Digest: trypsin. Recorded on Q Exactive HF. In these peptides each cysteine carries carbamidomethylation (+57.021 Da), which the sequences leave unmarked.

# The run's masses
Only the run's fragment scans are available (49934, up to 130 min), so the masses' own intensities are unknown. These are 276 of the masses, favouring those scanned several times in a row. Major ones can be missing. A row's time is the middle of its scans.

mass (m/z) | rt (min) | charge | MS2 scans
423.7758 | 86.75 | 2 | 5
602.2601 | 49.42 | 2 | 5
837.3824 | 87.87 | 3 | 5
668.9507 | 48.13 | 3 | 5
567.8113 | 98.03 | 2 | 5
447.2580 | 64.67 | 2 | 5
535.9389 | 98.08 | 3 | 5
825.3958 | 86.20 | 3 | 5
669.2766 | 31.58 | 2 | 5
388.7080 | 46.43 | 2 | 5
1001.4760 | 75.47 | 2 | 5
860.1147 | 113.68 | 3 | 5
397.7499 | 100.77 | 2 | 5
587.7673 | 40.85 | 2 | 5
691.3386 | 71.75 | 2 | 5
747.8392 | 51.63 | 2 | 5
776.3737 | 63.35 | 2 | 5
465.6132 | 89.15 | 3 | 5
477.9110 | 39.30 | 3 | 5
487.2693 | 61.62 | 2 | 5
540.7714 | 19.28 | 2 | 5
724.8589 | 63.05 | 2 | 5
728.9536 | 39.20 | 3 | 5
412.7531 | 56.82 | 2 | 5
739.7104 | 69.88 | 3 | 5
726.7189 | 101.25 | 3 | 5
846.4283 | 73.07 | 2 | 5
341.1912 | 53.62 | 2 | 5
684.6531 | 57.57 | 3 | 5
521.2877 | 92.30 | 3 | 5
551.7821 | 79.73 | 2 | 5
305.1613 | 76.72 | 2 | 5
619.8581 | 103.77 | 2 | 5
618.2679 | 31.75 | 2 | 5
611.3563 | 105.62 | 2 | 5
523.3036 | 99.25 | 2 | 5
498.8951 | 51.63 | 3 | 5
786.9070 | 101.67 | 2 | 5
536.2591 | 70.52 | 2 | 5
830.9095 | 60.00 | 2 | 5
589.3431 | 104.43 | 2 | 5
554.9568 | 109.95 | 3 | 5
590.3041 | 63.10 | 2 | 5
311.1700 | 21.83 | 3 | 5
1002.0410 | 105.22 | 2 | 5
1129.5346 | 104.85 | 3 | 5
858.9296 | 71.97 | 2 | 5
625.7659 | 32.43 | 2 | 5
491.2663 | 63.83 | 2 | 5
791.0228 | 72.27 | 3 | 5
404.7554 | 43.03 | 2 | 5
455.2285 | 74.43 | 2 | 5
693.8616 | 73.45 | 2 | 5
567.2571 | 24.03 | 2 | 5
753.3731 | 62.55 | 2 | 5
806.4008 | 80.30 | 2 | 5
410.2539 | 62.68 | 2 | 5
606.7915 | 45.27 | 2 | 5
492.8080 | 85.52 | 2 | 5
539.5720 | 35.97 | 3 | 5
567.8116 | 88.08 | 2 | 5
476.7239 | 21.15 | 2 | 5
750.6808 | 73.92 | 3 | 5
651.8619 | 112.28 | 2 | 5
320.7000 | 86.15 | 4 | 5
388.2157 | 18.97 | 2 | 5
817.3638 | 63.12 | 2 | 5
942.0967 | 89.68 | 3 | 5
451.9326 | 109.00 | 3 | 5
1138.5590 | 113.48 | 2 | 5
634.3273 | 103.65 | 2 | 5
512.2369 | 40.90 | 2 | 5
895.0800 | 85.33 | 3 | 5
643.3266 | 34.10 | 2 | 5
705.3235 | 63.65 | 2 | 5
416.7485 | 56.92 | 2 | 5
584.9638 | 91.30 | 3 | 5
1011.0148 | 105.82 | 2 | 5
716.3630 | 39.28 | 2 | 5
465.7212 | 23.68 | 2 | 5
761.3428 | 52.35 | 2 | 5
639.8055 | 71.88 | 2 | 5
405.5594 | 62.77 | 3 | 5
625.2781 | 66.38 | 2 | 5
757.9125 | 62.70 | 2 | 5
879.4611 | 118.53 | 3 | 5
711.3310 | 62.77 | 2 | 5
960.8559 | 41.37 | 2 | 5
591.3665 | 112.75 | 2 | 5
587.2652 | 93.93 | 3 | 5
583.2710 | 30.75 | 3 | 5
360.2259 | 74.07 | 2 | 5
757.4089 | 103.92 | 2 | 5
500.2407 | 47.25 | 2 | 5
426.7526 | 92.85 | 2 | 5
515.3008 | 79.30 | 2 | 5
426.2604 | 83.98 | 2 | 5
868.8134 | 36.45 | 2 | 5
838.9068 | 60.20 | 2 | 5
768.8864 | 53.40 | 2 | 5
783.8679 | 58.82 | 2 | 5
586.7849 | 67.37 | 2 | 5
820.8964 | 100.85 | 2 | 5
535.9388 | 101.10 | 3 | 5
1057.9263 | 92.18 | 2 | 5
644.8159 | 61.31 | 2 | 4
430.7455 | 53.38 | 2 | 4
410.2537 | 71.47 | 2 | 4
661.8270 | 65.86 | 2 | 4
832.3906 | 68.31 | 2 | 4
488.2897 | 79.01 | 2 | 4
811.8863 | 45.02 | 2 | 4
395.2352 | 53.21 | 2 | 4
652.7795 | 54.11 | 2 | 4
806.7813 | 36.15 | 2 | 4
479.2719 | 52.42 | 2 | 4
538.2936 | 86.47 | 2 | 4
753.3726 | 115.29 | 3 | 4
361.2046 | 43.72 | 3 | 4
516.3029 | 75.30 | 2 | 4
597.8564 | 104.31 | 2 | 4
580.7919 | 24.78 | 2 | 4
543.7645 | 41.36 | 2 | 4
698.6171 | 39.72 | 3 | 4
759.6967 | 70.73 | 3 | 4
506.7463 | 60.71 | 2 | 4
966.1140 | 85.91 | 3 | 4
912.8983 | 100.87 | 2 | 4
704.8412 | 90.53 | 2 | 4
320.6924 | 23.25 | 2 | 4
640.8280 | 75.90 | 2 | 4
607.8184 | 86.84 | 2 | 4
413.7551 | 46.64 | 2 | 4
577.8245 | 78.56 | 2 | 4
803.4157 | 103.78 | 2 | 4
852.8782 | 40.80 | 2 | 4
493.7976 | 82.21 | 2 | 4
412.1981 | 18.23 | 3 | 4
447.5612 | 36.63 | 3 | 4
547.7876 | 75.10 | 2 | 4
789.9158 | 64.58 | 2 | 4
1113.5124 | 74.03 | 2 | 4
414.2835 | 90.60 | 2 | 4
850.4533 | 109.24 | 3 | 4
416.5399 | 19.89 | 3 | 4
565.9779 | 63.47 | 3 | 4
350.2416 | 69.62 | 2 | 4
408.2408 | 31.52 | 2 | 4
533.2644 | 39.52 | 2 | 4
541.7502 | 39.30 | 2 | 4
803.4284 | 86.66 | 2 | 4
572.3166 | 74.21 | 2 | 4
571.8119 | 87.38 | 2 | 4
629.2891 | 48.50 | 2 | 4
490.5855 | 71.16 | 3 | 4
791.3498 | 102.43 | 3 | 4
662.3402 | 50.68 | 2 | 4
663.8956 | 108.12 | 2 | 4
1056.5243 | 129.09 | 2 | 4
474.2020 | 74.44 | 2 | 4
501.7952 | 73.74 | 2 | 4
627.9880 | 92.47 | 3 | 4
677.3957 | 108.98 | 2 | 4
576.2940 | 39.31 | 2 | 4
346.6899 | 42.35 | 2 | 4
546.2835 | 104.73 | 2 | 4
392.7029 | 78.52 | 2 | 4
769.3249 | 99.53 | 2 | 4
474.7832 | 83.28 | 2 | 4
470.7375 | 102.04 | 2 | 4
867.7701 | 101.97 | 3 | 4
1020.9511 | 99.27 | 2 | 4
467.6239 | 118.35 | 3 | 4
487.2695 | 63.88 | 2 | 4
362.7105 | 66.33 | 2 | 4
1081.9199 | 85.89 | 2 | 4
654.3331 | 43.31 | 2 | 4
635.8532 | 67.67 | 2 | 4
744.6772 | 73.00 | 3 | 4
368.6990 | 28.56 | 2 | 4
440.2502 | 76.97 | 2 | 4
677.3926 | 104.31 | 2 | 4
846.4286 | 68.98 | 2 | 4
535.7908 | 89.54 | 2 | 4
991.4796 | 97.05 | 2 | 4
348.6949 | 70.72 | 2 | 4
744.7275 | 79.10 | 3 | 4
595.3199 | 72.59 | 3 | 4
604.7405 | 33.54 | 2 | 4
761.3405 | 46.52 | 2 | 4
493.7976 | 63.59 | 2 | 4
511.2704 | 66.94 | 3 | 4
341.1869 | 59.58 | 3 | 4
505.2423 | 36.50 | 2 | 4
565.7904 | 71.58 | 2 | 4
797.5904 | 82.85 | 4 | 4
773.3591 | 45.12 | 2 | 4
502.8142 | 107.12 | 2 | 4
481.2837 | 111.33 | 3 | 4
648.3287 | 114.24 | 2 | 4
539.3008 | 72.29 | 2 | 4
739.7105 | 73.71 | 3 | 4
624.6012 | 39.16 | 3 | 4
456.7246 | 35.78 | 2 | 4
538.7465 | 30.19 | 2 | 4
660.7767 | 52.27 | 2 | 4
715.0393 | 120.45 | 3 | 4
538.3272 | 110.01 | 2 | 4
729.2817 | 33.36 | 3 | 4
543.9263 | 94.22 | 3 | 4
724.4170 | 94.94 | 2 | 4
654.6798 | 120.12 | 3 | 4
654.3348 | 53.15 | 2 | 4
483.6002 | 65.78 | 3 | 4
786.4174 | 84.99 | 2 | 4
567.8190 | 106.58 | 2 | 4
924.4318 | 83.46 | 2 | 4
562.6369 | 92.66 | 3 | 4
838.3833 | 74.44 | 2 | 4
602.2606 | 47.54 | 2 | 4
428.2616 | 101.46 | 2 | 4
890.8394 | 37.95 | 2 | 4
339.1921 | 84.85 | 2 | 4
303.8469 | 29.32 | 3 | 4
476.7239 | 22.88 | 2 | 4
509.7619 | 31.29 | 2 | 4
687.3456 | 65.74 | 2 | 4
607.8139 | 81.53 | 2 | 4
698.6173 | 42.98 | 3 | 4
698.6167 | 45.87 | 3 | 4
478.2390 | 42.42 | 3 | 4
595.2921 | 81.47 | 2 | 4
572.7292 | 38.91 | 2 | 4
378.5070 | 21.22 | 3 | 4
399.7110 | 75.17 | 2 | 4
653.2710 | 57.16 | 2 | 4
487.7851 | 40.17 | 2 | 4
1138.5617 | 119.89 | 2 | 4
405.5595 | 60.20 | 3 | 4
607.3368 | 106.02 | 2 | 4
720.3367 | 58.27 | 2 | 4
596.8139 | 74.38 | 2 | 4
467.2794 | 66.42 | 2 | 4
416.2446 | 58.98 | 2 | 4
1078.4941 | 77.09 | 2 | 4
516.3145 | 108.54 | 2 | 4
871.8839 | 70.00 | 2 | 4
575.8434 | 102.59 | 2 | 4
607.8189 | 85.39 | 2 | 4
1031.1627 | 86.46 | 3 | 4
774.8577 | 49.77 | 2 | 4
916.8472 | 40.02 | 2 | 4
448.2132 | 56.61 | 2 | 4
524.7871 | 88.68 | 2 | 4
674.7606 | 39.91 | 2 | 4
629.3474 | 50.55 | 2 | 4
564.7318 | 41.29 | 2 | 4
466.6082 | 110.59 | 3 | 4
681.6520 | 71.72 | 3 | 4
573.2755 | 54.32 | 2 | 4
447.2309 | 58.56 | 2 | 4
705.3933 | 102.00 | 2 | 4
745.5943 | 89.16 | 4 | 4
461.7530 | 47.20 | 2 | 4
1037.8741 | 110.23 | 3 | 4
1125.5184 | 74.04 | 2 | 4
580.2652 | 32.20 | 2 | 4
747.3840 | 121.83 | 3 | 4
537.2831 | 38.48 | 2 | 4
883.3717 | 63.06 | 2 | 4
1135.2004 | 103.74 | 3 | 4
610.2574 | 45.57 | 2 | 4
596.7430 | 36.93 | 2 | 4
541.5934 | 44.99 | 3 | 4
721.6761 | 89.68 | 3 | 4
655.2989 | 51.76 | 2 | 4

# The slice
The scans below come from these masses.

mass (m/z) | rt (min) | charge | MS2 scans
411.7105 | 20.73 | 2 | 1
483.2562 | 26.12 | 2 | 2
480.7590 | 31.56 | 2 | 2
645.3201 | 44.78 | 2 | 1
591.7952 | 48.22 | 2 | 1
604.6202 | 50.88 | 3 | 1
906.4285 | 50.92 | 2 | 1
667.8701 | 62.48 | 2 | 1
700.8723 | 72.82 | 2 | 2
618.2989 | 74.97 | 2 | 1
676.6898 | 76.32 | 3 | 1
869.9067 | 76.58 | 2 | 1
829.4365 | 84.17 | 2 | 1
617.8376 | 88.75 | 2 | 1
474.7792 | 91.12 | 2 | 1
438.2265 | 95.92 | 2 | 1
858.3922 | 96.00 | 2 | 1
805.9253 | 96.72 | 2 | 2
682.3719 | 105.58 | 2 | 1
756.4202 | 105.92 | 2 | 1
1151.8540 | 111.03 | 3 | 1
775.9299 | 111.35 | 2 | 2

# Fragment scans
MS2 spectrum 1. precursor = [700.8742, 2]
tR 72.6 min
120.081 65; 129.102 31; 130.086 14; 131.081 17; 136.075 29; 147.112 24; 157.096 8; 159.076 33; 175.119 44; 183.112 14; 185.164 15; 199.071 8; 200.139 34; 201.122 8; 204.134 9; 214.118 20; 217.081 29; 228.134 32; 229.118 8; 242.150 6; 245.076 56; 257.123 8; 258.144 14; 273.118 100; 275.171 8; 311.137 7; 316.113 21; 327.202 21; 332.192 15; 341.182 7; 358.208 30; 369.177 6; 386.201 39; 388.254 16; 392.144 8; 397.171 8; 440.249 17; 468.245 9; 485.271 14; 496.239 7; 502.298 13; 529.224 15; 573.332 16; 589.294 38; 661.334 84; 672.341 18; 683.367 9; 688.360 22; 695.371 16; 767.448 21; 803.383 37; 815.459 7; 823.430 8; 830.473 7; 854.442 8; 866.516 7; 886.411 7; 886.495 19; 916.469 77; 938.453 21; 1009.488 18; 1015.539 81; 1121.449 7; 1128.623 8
Proposed peptide: SANIVLDDANLQK, almost certain
Peak assignments:
147.112 y1
275.171 y2
388.254 y3
502.298 y4
573.332 y5
688.360 y6
803.383 y7
916.469 y8
1015.539 y9
1128.623 y10
159.076 b2
273.118 b3
386.201 b4
485.271 b5
129.102 y1-H2O
130.086 y1-NH3
258.144 y2-NH3
369.177 b4-NH3
468.245 b5-NH3
695.371 b7-H2O
131.081 a2
358.208 a4
327.202 internal NIV
Probably co-isolated: DEFADGASYLQGK (2+, m/z 700.82): y2 204.134, b2 245.076, y3 332.192, b3 392.144, y8 823.430, y9 938.453, y10 1009.488

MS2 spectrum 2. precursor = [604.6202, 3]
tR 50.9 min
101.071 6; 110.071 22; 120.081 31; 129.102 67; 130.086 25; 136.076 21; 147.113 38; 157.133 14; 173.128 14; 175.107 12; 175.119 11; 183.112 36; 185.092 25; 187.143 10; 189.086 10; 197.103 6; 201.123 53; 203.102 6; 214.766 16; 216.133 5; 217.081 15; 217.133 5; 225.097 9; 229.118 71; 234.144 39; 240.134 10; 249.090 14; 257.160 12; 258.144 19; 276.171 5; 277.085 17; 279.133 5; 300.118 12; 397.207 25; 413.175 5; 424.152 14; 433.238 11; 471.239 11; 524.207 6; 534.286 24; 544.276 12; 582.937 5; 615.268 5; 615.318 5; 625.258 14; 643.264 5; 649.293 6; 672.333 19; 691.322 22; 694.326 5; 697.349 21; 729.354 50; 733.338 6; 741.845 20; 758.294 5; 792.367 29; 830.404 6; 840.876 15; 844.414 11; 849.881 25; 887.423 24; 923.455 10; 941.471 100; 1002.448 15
Proposed peptide: LDTTSESHPFYTGTQK, almost certain
Peak assignments:
147.113 y1
433.238 y4
534.286 y5
697.349 y6
844.414 y7
941.471 y8
471.239 y8^2+
691.322 y12^2+
741.845 y13^2+
792.367 y14^2+
849.881 y15^2+
229.118 b2
129.102 y1-H2O
130.086 y1-NH3
257.160 y2-H2O
258.144 y2-NH3
923.455 y8-H2O
733.338 y13-NH3^2+
840.876 y15-H2O^2+
201.123 a2
175.107 internal TT-CO
185.092 internal TT-H2O
189.086 internal TS
197.103 internal SH-CO
203.102 internal TT
217.081 internal DT
225.097 internal SH
101.071 Imm-Q
110.071 Imm-H
120.081 Imm-F
136.076 Imm-Y

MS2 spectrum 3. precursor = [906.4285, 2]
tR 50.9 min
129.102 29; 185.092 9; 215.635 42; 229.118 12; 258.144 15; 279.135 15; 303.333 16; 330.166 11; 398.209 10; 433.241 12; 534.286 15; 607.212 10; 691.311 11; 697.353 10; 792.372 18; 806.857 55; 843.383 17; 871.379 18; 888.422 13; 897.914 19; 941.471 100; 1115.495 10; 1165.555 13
The same neutral mass as scan 2, at another charge and at about the same time. The peaks in common include scan 2's b2, y4, y5, y6, y8, y12^2+ and y14^2+.
Proposed peptide: LDTTSESHPFYTGTQK, almost certain
Peak assignments:
433.241 y4
534.286 y5
697.353 y6
941.471 y8
1165.555 y10
691.311 y12^2+
792.372 y14^2+
229.118 b2
330.166 b3
871.379 b8
1115.495 b10
129.102 y1-H2O
258.144 y2-NH3
843.383 a8
897.914 precursor-NH3^2+

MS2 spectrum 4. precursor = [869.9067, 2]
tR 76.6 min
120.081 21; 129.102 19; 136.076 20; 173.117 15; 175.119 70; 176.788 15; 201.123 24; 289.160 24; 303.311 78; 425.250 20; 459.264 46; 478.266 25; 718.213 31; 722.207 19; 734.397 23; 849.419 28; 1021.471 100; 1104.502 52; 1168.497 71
Proposed peptide: LSGEALM(ox)GDDQFGINR, almost certain
Peak assignments:
175.119 y1
289.160 y2
459.264 y4
734.397 y6
849.419 y7
1021.471 y9
1168.497 y10
201.123 b2
1104.502 y10-CH4SO
120.081 Imm-F

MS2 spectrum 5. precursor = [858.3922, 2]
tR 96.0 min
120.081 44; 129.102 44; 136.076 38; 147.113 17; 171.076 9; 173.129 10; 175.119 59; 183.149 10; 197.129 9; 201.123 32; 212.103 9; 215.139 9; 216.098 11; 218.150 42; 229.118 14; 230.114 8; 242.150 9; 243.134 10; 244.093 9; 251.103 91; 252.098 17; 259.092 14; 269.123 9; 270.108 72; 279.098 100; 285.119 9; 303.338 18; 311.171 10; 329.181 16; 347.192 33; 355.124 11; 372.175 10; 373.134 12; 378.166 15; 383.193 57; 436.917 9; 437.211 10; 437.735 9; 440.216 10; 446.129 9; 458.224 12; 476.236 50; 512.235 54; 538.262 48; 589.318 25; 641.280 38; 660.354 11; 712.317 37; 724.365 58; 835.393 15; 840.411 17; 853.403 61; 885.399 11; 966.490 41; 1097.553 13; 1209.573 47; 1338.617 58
Proposed peptide: DYVEDQIESVTFDR, almost certain
Peak assignments:
175.119 y1
437.211 y3
538.262 y4
724.365 y6
853.403 y7
966.490 y8
1209.573 y10
1338.617 y11
279.098 b2
378.166 b3
835.393 y7-H2O
251.103 a2
173.129 internal VT-CO
201.123 internal VT
215.139 internal IE-CO
216.098 internal DQ-CO
229.118 internal VE
242.150 internal QI
243.134 internal IE
244.093 internal DQ
355.124 internal EDQ-H2O
373.134 internal EDQ
458.224 internal QIES
120.081 Imm-F
136.076 Imm-Y

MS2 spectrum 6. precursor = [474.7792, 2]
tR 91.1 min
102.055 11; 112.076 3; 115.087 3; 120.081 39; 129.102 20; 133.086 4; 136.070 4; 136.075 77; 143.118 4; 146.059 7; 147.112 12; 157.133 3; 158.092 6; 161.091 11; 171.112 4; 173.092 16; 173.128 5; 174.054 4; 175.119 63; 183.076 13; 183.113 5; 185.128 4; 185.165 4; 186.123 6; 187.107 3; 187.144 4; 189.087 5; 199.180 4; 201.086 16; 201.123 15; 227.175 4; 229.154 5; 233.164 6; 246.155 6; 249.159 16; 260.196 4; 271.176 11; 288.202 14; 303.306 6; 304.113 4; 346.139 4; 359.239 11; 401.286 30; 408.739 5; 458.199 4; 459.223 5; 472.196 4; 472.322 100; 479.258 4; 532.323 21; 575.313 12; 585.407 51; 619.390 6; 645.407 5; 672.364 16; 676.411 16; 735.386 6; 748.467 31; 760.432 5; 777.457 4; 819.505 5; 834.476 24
Proposed peptide: EAYLALIR, almost certain
Peak assignments:
175.119 y1
288.202 y2
401.286 y3
472.322 y4
585.407 y5
748.467 y6
819.505 y7
201.086 b2
158.092 y1-NH3
271.176 y2-NH3
183.076 b2-H2O
346.139 b3-H2O
459.223 b4-H2O
102.055 a1
173.092 a2
157.133 internal LA-CO
185.128 internal LA
199.180 internal LI-CO
227.175 internal LI
136.075 Imm-Y

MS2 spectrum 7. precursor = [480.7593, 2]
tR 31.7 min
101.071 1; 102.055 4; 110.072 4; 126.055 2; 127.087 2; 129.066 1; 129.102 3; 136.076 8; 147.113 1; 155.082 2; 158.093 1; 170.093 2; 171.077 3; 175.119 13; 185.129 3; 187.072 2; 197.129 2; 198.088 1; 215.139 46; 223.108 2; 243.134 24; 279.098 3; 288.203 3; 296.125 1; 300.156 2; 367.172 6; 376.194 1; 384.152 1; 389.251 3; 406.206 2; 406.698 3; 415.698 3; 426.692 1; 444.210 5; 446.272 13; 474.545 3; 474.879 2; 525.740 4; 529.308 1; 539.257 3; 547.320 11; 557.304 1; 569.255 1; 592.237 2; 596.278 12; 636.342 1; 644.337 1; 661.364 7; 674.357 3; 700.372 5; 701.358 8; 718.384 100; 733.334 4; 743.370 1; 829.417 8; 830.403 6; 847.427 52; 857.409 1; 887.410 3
Proposed peptide: IEGNTGTIR, almost certain
Peak assignments:
175.119 y1
288.203 y2
389.251 y3
446.272 y4
547.320 y5
661.364 y6
718.384 y7
847.427 y8
243.134 b2
300.156 b3
158.093 y1-NH3
529.308 y5-H2O
644.337 y6-NH3
700.372 y7-H2O
701.358 y7-NH3
829.417 y8-H2O
830.403 y8-NH3
215.139 a2
187.072 internal EG
102.055 Imm-E

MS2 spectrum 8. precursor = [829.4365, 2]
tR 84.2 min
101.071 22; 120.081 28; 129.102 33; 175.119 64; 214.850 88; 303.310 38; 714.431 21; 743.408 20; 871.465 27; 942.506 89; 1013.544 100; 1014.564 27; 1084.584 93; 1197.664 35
Proposed peptide: SSQSALAAAQAQLANAR, highly likely
Peak assignments:
175.119 y1
743.408 y7
871.465 y8
942.506 y9
1013.544 y10
1084.584 y11
1197.664 y12
101.071 Imm-Q

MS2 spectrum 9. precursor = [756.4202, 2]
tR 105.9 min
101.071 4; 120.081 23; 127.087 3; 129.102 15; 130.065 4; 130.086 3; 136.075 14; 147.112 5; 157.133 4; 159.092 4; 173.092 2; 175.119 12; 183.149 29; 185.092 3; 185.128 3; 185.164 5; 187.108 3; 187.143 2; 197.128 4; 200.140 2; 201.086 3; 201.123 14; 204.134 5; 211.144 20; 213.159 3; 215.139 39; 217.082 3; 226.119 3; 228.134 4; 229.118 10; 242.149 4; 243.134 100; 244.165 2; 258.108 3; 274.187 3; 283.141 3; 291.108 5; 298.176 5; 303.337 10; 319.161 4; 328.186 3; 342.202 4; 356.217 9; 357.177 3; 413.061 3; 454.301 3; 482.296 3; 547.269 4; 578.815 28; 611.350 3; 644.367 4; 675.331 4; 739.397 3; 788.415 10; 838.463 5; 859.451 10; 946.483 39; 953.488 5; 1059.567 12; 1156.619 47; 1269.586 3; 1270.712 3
Proposed peptide: IELPLSALQEVDGK, almost certain
Peak assignments:
147.112 y1
204.134 y2
319.161 y3
547.269 y5
675.331 y6
788.415 y7
859.451 y8
946.483 y9
1059.567 y10
1156.619 y11
578.815 y11^2+
243.134 b2
356.217 b3
129.102 y1-H2O
130.086 y1-NH3
187.108 y2-NH3
215.139 a2
157.133 internal AL-CO
183.149 internal LP-CO
185.128 internal AL
201.123 internal LS
211.144 internal LP
229.118 internal EV
242.149 internal LQ
258.108 internal QE
298.176 internal PLS
357.177 internal QEV
482.296 internal PLSAL
101.071 Imm-Q

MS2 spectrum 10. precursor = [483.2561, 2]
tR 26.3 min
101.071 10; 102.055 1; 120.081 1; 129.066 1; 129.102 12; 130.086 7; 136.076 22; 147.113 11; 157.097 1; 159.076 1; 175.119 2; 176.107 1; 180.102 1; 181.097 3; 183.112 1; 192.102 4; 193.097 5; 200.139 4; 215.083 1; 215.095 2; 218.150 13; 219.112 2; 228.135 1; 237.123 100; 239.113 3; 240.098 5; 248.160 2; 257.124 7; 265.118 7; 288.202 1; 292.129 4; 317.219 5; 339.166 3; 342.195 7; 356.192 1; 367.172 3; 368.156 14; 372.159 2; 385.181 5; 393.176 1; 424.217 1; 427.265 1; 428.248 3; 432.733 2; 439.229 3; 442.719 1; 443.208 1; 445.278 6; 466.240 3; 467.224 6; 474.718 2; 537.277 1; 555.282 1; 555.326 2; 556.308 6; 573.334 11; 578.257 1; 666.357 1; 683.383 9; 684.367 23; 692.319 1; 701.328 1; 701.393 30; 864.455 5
Proposed peptide: TYQQQVAK, almost certain
Peak assignments:
147.113 y1
218.150 y2
317.219 y3
445.278 y4
573.334 y5
701.393 y6
864.455 y7
432.733 y7^2+
265.118 b2
393.176 b3
129.102 y1-H2O
130.086 y1-NH3
200.139 y2-H2O
427.265 y4-H2O
428.248 y4-NH3
556.308 y5-NH3
684.367 y6-NH3
424.217 y7-NH3^2+
237.123 a2
228.135 internal QV
257.124 internal QQ
292.129 internal YQ
356.192 internal QQV
385.181 internal QQQ
101.071 Imm-Q
136.076 Imm-Y

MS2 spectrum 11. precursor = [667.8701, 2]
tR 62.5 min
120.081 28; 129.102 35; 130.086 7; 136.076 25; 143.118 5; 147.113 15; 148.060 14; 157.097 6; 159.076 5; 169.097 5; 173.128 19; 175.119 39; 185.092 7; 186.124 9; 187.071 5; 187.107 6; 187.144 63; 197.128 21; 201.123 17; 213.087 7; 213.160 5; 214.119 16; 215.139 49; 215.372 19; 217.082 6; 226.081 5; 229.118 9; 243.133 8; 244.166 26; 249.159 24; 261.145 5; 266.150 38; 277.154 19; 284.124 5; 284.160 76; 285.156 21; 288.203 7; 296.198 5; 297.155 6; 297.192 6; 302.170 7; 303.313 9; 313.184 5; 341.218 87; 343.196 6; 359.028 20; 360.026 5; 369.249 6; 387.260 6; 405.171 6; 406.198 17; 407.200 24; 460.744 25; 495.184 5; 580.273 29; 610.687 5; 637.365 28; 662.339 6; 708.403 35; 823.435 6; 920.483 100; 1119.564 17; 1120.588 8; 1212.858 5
Proposed peptide: LTSLPDAPAQPPK, almost certain
Peak assignments:
147.113 y1
244.166 y2
341.218 y3
637.365 y6
708.403 y7
823.435 y8
920.483 y9
460.744 y9^2+
1120.588 y11
215.139 b2
302.170 b3
129.102 y1-H2O
130.086 y1-NH3
197.128 b2-H2O
284.160 b3-H2O
187.144 a2
159.076 internal DA-CO
169.097 internal AP
173.128 internal SL-CO
185.092 internal PD-CO
187.071 internal DA
201.123 internal SL
213.087 internal PD
284.124 internal PDA
297.155 internal PAQ
580.273 internal PDAPAQ

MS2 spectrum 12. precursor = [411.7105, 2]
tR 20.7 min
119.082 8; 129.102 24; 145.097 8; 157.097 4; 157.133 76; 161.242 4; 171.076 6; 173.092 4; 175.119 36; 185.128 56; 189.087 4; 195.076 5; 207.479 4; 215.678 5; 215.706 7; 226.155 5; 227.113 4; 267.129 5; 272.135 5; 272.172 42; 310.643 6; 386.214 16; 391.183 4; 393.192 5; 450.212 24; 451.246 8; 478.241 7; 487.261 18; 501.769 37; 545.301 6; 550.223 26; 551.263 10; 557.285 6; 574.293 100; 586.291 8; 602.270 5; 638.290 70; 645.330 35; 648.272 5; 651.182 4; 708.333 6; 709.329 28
Proposed peptide: LASTGAM(ox)R, almost certain
Peak assignments:
175.119 y1
393.192 y3
450.212 y4
551.263 y5
638.290 y6
709.329 y7
185.128 b2
386.214 y4-CH4SO
487.261 y5-CH4SO
267.129 y5-H2O^2+
574.293 y6-CH4SO
310.643 y6-H2O^2+
645.330 y7-CH4SO
157.133 a2
171.076 internal ST-H2O
189.087 internal ST

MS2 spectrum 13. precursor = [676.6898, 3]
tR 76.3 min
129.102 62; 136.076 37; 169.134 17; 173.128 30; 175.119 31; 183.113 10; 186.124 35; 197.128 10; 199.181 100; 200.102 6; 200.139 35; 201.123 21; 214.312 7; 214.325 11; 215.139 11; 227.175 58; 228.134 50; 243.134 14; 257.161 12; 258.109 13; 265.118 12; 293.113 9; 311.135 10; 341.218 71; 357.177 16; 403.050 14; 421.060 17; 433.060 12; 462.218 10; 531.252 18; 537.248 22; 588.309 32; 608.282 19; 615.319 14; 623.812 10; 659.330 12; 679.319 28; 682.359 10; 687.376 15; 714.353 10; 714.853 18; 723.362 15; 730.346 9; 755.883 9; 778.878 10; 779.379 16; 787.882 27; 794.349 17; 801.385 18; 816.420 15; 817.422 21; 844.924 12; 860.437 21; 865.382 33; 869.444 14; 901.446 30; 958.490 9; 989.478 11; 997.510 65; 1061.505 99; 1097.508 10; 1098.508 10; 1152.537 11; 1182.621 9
Proposed peptide: LLNLEQAGKPVADAASM(ox)QR, almost certain
Peak assignments:
175.119 y1
537.248 y4
608.282 y5
679.319 y6
794.349 y7
865.382 y8
1061.505 y10
531.252 y10^2+
623.812 y12^2+
659.330 y13^2+
723.362 y14^2+
787.882 y15^2+
901.446 y17^2+
227.175 b2
341.218 b3
615.319 y6-CH4SO
730.346 y7-CH4SO
801.385 y8-CH4SO
997.510 y10-CH4SO
1182.621 y12-CH4SO
714.353 y14-H2O^2+
714.853 y14-NH3^2+
755.883 y15-CH4SO^2+
778.878 y15-H2O^2+
869.444 y17-CH4SO^2+
199.181 a2
169.134 internal PV-CO
186.124 internal GK
197.128 internal PV
200.102 internal QA
200.139 internal LN-CO
215.139 internal LE-CO
228.134 internal LN
243.134 internal LE
257.161 internal AGK
258.109 internal EQ
357.177 internal NLE
779.379 y15-H2O^2+ 13C
Probably co-isolated: SLYEADLVDEAK (2+, m/z 676.83): b2 201.123, y4 462.218, y8 860.437, y9 989.478, y10 1152.537

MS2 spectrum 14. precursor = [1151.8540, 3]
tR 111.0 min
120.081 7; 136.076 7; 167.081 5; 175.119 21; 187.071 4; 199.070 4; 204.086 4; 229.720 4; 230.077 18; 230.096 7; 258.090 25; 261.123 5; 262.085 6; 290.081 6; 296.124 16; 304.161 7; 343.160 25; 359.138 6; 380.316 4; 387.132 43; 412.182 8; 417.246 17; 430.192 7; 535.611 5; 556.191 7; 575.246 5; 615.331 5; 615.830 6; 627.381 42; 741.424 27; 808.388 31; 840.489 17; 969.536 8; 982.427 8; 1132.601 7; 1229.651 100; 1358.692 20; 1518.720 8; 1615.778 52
Proposed peptide: NDLSYAGNFLNM(ox)M(ox)FSTPCEPYEVNPILER, almost certain
Peak assignments:
175.119 y1
304.161 y2
417.246 y3
627.381 y5
741.424 y6
840.489 y7
969.536 y8
1132.601 y9
1229.651 y10
615.331 y10^2+
1358.692 y11
1518.720 y12
1615.778 y13
808.388 y13^2+
230.077 b2
343.160 b3
430.192 b4
982.427 b9
412.182 b4-H2O
575.246 b5-H2O
230.096 internal PC-CO
258.090 internal PC
261.123 internal PY
262.085 internal NM(ox)
290.081 internal CE
359.138 internal TPC
387.132 internal PCE
556.191 internal NM(ox)M(ox)F
120.081 Imm-F
136.076 Imm-Y
615.830 y10^2+ 13C

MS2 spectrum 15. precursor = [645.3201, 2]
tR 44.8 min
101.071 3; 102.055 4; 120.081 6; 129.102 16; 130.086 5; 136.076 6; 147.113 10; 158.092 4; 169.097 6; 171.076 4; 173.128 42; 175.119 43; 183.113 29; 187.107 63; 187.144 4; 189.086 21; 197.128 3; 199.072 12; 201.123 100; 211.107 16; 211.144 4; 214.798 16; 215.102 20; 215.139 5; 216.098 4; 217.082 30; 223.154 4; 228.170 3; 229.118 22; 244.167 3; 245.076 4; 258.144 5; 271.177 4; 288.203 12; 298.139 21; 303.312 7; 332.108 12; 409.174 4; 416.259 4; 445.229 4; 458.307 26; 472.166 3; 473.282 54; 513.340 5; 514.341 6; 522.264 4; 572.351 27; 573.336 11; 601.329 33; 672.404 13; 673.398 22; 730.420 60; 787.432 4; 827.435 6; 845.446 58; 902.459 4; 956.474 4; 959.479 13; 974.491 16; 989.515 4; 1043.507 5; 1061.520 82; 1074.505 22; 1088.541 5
Proposed peptide: EVSEDGTVGQIR, almost certain
Peak assignments:
175.119 y1
288.203 y2
416.259 y3
473.282 y4
572.351 y5
673.398 y6
730.420 y7
845.446 y8
974.491 y9
1061.520 y10
229.118 b2
158.092 y1-NH3
271.177 y2-NH3
827.435 y8-H2O
956.474 y9-H2O
1043.507 y10-H2O
522.264 y10-H2O^2+
211.107 b2-H2O
298.139 b3-H2O
102.055 a1
201.123 a2
169.097 internal VS-H2O
187.107 internal VS
189.086 internal SE-CO
199.072 internal SE-H2O
217.082 internal SE
245.076 internal ED
258.144 internal GTV
332.108 internal SED
101.071 Imm-Q

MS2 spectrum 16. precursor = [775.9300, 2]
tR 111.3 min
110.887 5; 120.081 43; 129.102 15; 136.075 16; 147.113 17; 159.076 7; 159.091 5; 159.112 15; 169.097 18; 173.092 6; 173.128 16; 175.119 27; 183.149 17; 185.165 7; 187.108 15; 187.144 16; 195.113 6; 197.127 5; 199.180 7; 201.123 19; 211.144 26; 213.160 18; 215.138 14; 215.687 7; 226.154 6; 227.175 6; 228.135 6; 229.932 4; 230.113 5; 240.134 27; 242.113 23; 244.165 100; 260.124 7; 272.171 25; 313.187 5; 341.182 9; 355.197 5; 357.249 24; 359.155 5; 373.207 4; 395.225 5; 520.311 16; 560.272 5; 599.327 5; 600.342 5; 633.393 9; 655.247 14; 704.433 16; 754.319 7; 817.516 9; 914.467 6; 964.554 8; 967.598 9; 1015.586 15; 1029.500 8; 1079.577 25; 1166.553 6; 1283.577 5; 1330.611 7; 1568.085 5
Proposed peptide: VSATLDM(ox)LALYLPK, almost certain
Peak assignments:
147.113 y1
244.165 y2
357.249 y3
520.311 y4
633.393 y5
704.433 y6
817.516 y7
964.554 y8
1079.577 y9
187.108 b2
129.102 y1-H2O
226.154 y2-H2O
1015.586 y9-CH4SO
169.097 b2-H2O
240.134 b3-H2O
341.182 b4-H2O
159.112 a2
159.076 internal SA
173.092 internal AT
183.149 internal LP-CO
187.144 internal TL-CO
197.127 internal TL-H2O
211.144 internal LP
215.138 internal TL
242.113 internal SAT-H2O
260.124 internal SAT
373.207 internal SATL
136.075 Imm-Y

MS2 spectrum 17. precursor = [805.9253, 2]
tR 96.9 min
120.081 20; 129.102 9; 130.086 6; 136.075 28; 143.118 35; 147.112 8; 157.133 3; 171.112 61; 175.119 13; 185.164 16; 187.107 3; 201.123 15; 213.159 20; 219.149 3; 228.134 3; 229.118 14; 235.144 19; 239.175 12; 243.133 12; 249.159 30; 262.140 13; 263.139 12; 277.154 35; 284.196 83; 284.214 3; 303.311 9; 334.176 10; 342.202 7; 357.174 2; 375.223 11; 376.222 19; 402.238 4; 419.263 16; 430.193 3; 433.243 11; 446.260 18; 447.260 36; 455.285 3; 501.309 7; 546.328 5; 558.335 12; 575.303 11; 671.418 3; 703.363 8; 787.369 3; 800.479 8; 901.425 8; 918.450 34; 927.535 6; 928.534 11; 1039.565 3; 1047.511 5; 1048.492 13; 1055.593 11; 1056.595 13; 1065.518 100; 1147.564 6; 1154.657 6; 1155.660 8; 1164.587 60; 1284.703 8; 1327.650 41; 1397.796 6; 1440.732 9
Proposed peptide: AVIYVFNTQEALDK, almost certain
Peak assignments:
147.112 y1
262.140 y2
375.223 y3
446.260 y4
575.303 y5
703.363 y6
918.450 y8
1065.518 y9
1164.587 y10
1327.650 y11
1440.732 y12
171.112 b2
284.196 b3
447.260 b4
546.328 b5
129.102 y1-H2O
130.086 y1-NH3
901.425 y8-NH3
1047.511 y9-H2O
1048.492 y9-NH3
143.118 a2
419.263 a4
201.123 internal LD-CO
229.118 internal LD
235.144 internal YV-CO
249.159 internal IY-CO
263.139 internal YV
277.154 internal IY
376.222 internal VIY
430.193 internal TQEA
120.081 Imm-F
136.075 Imm-Y
Probably co-isolated: LVLEVQQQLGGGIVR (2+, m/z 804.98): y1 175.119, b2 213.159, b4 455.285, y6 558.335, y7 671.418, y9 927.535, y10 1055.593, y11 1154.657

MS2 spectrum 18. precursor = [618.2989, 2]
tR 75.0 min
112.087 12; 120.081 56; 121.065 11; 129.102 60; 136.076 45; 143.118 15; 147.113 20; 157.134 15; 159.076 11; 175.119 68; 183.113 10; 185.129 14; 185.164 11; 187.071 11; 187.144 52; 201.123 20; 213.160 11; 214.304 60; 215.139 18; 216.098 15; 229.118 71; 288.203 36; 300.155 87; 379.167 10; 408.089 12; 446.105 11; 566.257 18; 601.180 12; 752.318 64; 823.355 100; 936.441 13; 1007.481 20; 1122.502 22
Proposed peptide: IDALAGEFEDR, almost certain
Peak assignments:
175.119 y1
566.257 y4
752.318 y6
823.355 y7
936.441 y8
1007.481 y9
1122.502 y10
229.118 b2
300.155 b3
201.123 a2
157.134 internal AL-CO
159.076 internal DA-CO
185.129 internal AL
187.071 internal DA
112.087 Imm-R-NH3
120.081 Imm-F

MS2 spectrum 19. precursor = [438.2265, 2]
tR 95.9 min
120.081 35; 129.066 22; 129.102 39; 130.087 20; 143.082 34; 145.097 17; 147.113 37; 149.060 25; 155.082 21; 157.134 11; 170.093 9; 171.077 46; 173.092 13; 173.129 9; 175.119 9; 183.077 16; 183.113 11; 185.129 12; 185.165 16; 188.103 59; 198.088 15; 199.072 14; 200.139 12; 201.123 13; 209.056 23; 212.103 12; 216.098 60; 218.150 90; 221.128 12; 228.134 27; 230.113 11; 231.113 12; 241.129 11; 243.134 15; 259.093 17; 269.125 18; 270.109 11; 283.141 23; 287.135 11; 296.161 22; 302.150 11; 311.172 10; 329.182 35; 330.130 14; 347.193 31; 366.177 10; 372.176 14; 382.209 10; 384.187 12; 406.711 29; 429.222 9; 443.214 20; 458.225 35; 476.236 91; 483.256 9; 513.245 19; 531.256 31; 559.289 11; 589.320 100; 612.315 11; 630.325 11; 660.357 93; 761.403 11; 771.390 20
Proposed peptide: NTAIEEAK, almost certain
Peak assignments:
147.113 y1
218.150 y2
347.193 y3
476.236 y4
589.320 y5
660.357 y6
761.403 y7
216.098 b2
287.135 b3
129.102 y1-H2O
130.087 y1-NH3
200.139 y2-H2O
201.123 y2-NH3
329.182 y3-H2O
458.225 y4-H2O
198.088 b2-H2O
199.072 b2-NH3
269.125 b3-H2O
270.109 b3-NH3
382.209 b4-H2O
188.103 a2
429.222 precursor-H2O^2+
145.097 internal TA-CO
155.082 internal TA-H2O
157.134 internal AI-CO
173.092 internal TA
185.129 internal AI
243.134 internal IE
259.093 internal EE
330.130 internal EEA
372.176 internal IEE
443.214 internal AIEE

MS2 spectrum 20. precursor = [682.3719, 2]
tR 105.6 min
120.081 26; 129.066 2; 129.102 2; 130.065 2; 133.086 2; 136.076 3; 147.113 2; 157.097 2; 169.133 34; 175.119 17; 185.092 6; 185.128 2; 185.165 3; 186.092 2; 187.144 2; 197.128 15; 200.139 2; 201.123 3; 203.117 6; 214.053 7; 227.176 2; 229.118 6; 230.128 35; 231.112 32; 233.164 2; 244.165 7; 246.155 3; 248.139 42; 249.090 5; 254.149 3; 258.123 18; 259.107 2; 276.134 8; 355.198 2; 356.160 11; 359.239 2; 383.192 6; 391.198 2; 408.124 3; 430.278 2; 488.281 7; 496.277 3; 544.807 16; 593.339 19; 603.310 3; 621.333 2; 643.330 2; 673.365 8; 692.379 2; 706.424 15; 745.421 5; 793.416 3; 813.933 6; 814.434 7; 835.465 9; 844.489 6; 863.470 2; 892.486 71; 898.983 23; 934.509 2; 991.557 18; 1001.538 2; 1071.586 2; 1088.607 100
Proposed peptide: QFPVGEIYALAR, almost certain
Peak assignments:
175.119 y1
246.155 y2
359.239 y3
430.278 y4
593.339 y5
706.424 y6
835.465 y7
892.486 y8
991.557 y9
496.277 y9^2+
1088.607 y10
544.807 y10^2+
276.134 b2
1071.586 y10-NH3
258.123 b2-H2O
259.107 b2-NH3
356.160 b3-NH3
248.139 a2
673.365 precursor-H2O^2+
129.102 internal VG-CO
157.097 internal VG
169.133 internal PV-CO
185.128 internal AL
197.128 internal PV
254.149 internal PVG
383.192 internal PVGE
120.081 Imm-F
136.076 Imm-Y

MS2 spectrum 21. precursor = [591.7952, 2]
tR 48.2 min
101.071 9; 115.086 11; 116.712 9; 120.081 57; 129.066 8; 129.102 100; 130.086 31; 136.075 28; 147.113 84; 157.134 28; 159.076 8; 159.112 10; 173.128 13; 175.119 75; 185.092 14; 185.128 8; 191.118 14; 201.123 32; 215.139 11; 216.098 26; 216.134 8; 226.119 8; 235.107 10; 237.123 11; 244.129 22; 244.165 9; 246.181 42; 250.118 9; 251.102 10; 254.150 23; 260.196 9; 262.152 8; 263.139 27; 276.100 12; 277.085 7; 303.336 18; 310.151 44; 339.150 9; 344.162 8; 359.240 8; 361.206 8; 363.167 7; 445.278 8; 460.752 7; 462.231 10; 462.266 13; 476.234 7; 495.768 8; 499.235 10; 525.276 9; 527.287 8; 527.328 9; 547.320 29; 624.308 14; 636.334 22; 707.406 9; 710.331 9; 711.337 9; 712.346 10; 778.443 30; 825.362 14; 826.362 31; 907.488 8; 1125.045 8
Proposed peptide: GAM(ox)EAYVQAVK, highly likely
Peak assignments:
147.113 y1
246.181 y2
445.278 y4
707.406 y6
778.443 y7
907.488 y8
129.066 b2
276.100 b3
129.102 y1-H2O
130.086 y1-NH3
101.071 a2
462.231 internal AYVQ
136.075 Imm-Y

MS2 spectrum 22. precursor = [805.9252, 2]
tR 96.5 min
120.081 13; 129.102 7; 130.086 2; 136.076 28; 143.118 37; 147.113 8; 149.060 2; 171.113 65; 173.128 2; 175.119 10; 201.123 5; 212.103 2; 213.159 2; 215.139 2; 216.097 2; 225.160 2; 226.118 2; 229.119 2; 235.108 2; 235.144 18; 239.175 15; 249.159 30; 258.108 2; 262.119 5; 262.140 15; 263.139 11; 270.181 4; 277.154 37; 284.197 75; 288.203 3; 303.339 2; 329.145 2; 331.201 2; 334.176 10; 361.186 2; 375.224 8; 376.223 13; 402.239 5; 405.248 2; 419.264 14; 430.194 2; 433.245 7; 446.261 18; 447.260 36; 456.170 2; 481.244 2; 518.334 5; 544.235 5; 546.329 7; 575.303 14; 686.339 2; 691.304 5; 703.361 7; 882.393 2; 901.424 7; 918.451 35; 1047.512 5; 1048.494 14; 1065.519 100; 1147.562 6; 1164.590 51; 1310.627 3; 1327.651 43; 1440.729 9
The same precursor as scan 17 and at about the same time. Shared peaks include scan 17's y4, y5, y6, y8, y9, y10, y11 and y12.
Proposed peptide: AVIYVFNTQEALDK, almost certain
Peak assignments:
147.113 y1
262.140 y2
375.224 y3
446.261 y4
575.303 y5
703.361 y6
918.451 y8
1065.519 y9
1164.590 y10
1327.651 y11
1440.729 y12
171.113 b2
284.197 b3
447.260 b4
546.329 b5
129.102 y1-H2O
130.086 y1-NH3
686.339 y6-NH3
901.424 y8-NH3
1047.512 y9-H2O
1048.494 y9-NH3
1310.627 y11-NH3
143.118 a2
419.264 a4
518.334 a5
201.123 internal LD-CO
213.159 internal VI
216.097 internal NT
229.119 internal LD
235.144 internal YV-CO
249.159 internal IY-CO
258.108 internal QE
262.119 internal FN
263.139 internal YV
277.154 internal IY
329.145 internal QEA
361.186 internal VFN
376.223 internal VIY
430.194 internal TQEA
120.081 Imm-F
136.076 Imm-Y

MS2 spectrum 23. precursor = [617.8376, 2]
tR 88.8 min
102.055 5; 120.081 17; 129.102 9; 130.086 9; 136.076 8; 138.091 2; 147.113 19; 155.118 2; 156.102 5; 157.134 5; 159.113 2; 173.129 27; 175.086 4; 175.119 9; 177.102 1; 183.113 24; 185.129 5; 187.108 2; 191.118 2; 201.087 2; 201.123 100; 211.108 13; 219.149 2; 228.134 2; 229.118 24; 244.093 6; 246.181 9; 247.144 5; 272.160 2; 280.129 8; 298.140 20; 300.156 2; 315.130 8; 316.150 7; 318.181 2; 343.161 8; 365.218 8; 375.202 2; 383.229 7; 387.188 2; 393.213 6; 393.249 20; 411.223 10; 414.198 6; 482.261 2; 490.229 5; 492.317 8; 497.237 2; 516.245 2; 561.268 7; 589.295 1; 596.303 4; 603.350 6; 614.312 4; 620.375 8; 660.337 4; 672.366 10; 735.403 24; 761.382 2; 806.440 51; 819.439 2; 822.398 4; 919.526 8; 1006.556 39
Proposed peptide: EVSLADQVFVK, almost certain
Peak assignments:
147.113 y1
246.181 y2
393.249 y3
492.317 y4
620.375 y5
735.403 y6
806.440 y7
919.526 y8
1006.556 y9
229.118 b2
316.150 b3
129.102 y1-H2O
130.086 y1-NH3
603.350 y5-NH3
211.108 b2-H2O
298.140 b3-H2O
411.223 b4-H2O
482.261 b5-H2O
102.055 a1
201.123 a2
157.134 internal LA-CO
159.113 internal VS-CO
185.129 internal LA
187.108 internal VS
219.149 internal VF-CO
228.134 internal QV
244.093 internal DQ
247.144 internal VF
272.160 internal SLA
300.156 internal LAD
315.130 internal ADQ
343.161 internal DQV
375.202 internal QVF
387.188 internal SLAD
414.198 internal ADQV
490.229 internal DQVF
120.081 Imm-F

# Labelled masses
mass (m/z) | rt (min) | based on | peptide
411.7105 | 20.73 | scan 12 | LASTGAM(ox)R
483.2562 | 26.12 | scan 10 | TYQQQVAK
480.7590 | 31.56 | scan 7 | IEGNTGTIR
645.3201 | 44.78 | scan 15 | EVSEDGTVGQIR
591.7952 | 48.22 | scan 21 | GAM(ox)EAYVQAVK
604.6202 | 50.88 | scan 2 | LDTTSESHPFYTGTQK
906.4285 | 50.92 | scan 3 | LDTTSESHPFYTGTQK
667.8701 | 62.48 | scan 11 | LTSLPDAPAQPPK
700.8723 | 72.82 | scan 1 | SANIVLDDANLQK
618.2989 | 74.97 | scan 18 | IDALAGEFEDR
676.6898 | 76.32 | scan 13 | LLNLEQAGKPVADAASM(ox)QR
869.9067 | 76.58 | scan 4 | LSGEALM(ox)GDDQFGINR
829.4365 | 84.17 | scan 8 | SSQSALAAAQAQLANAR
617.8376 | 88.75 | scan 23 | EVSLADQVFVK
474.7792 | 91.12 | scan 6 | EAYLALIR
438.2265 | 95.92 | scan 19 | NTAIEEAK
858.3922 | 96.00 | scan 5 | DYVEDQIESVTFDR
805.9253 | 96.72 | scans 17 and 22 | AVIYVFNTQEALDK
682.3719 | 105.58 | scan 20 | QFPVGEIYALAR
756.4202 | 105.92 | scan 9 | IELPLSALQEVDGK
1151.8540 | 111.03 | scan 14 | NDLSYAGNFLNM(ox)M(ox)FSTPCEPYEVNPILER
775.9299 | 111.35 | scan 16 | VSATLDM(ox)LALYLPK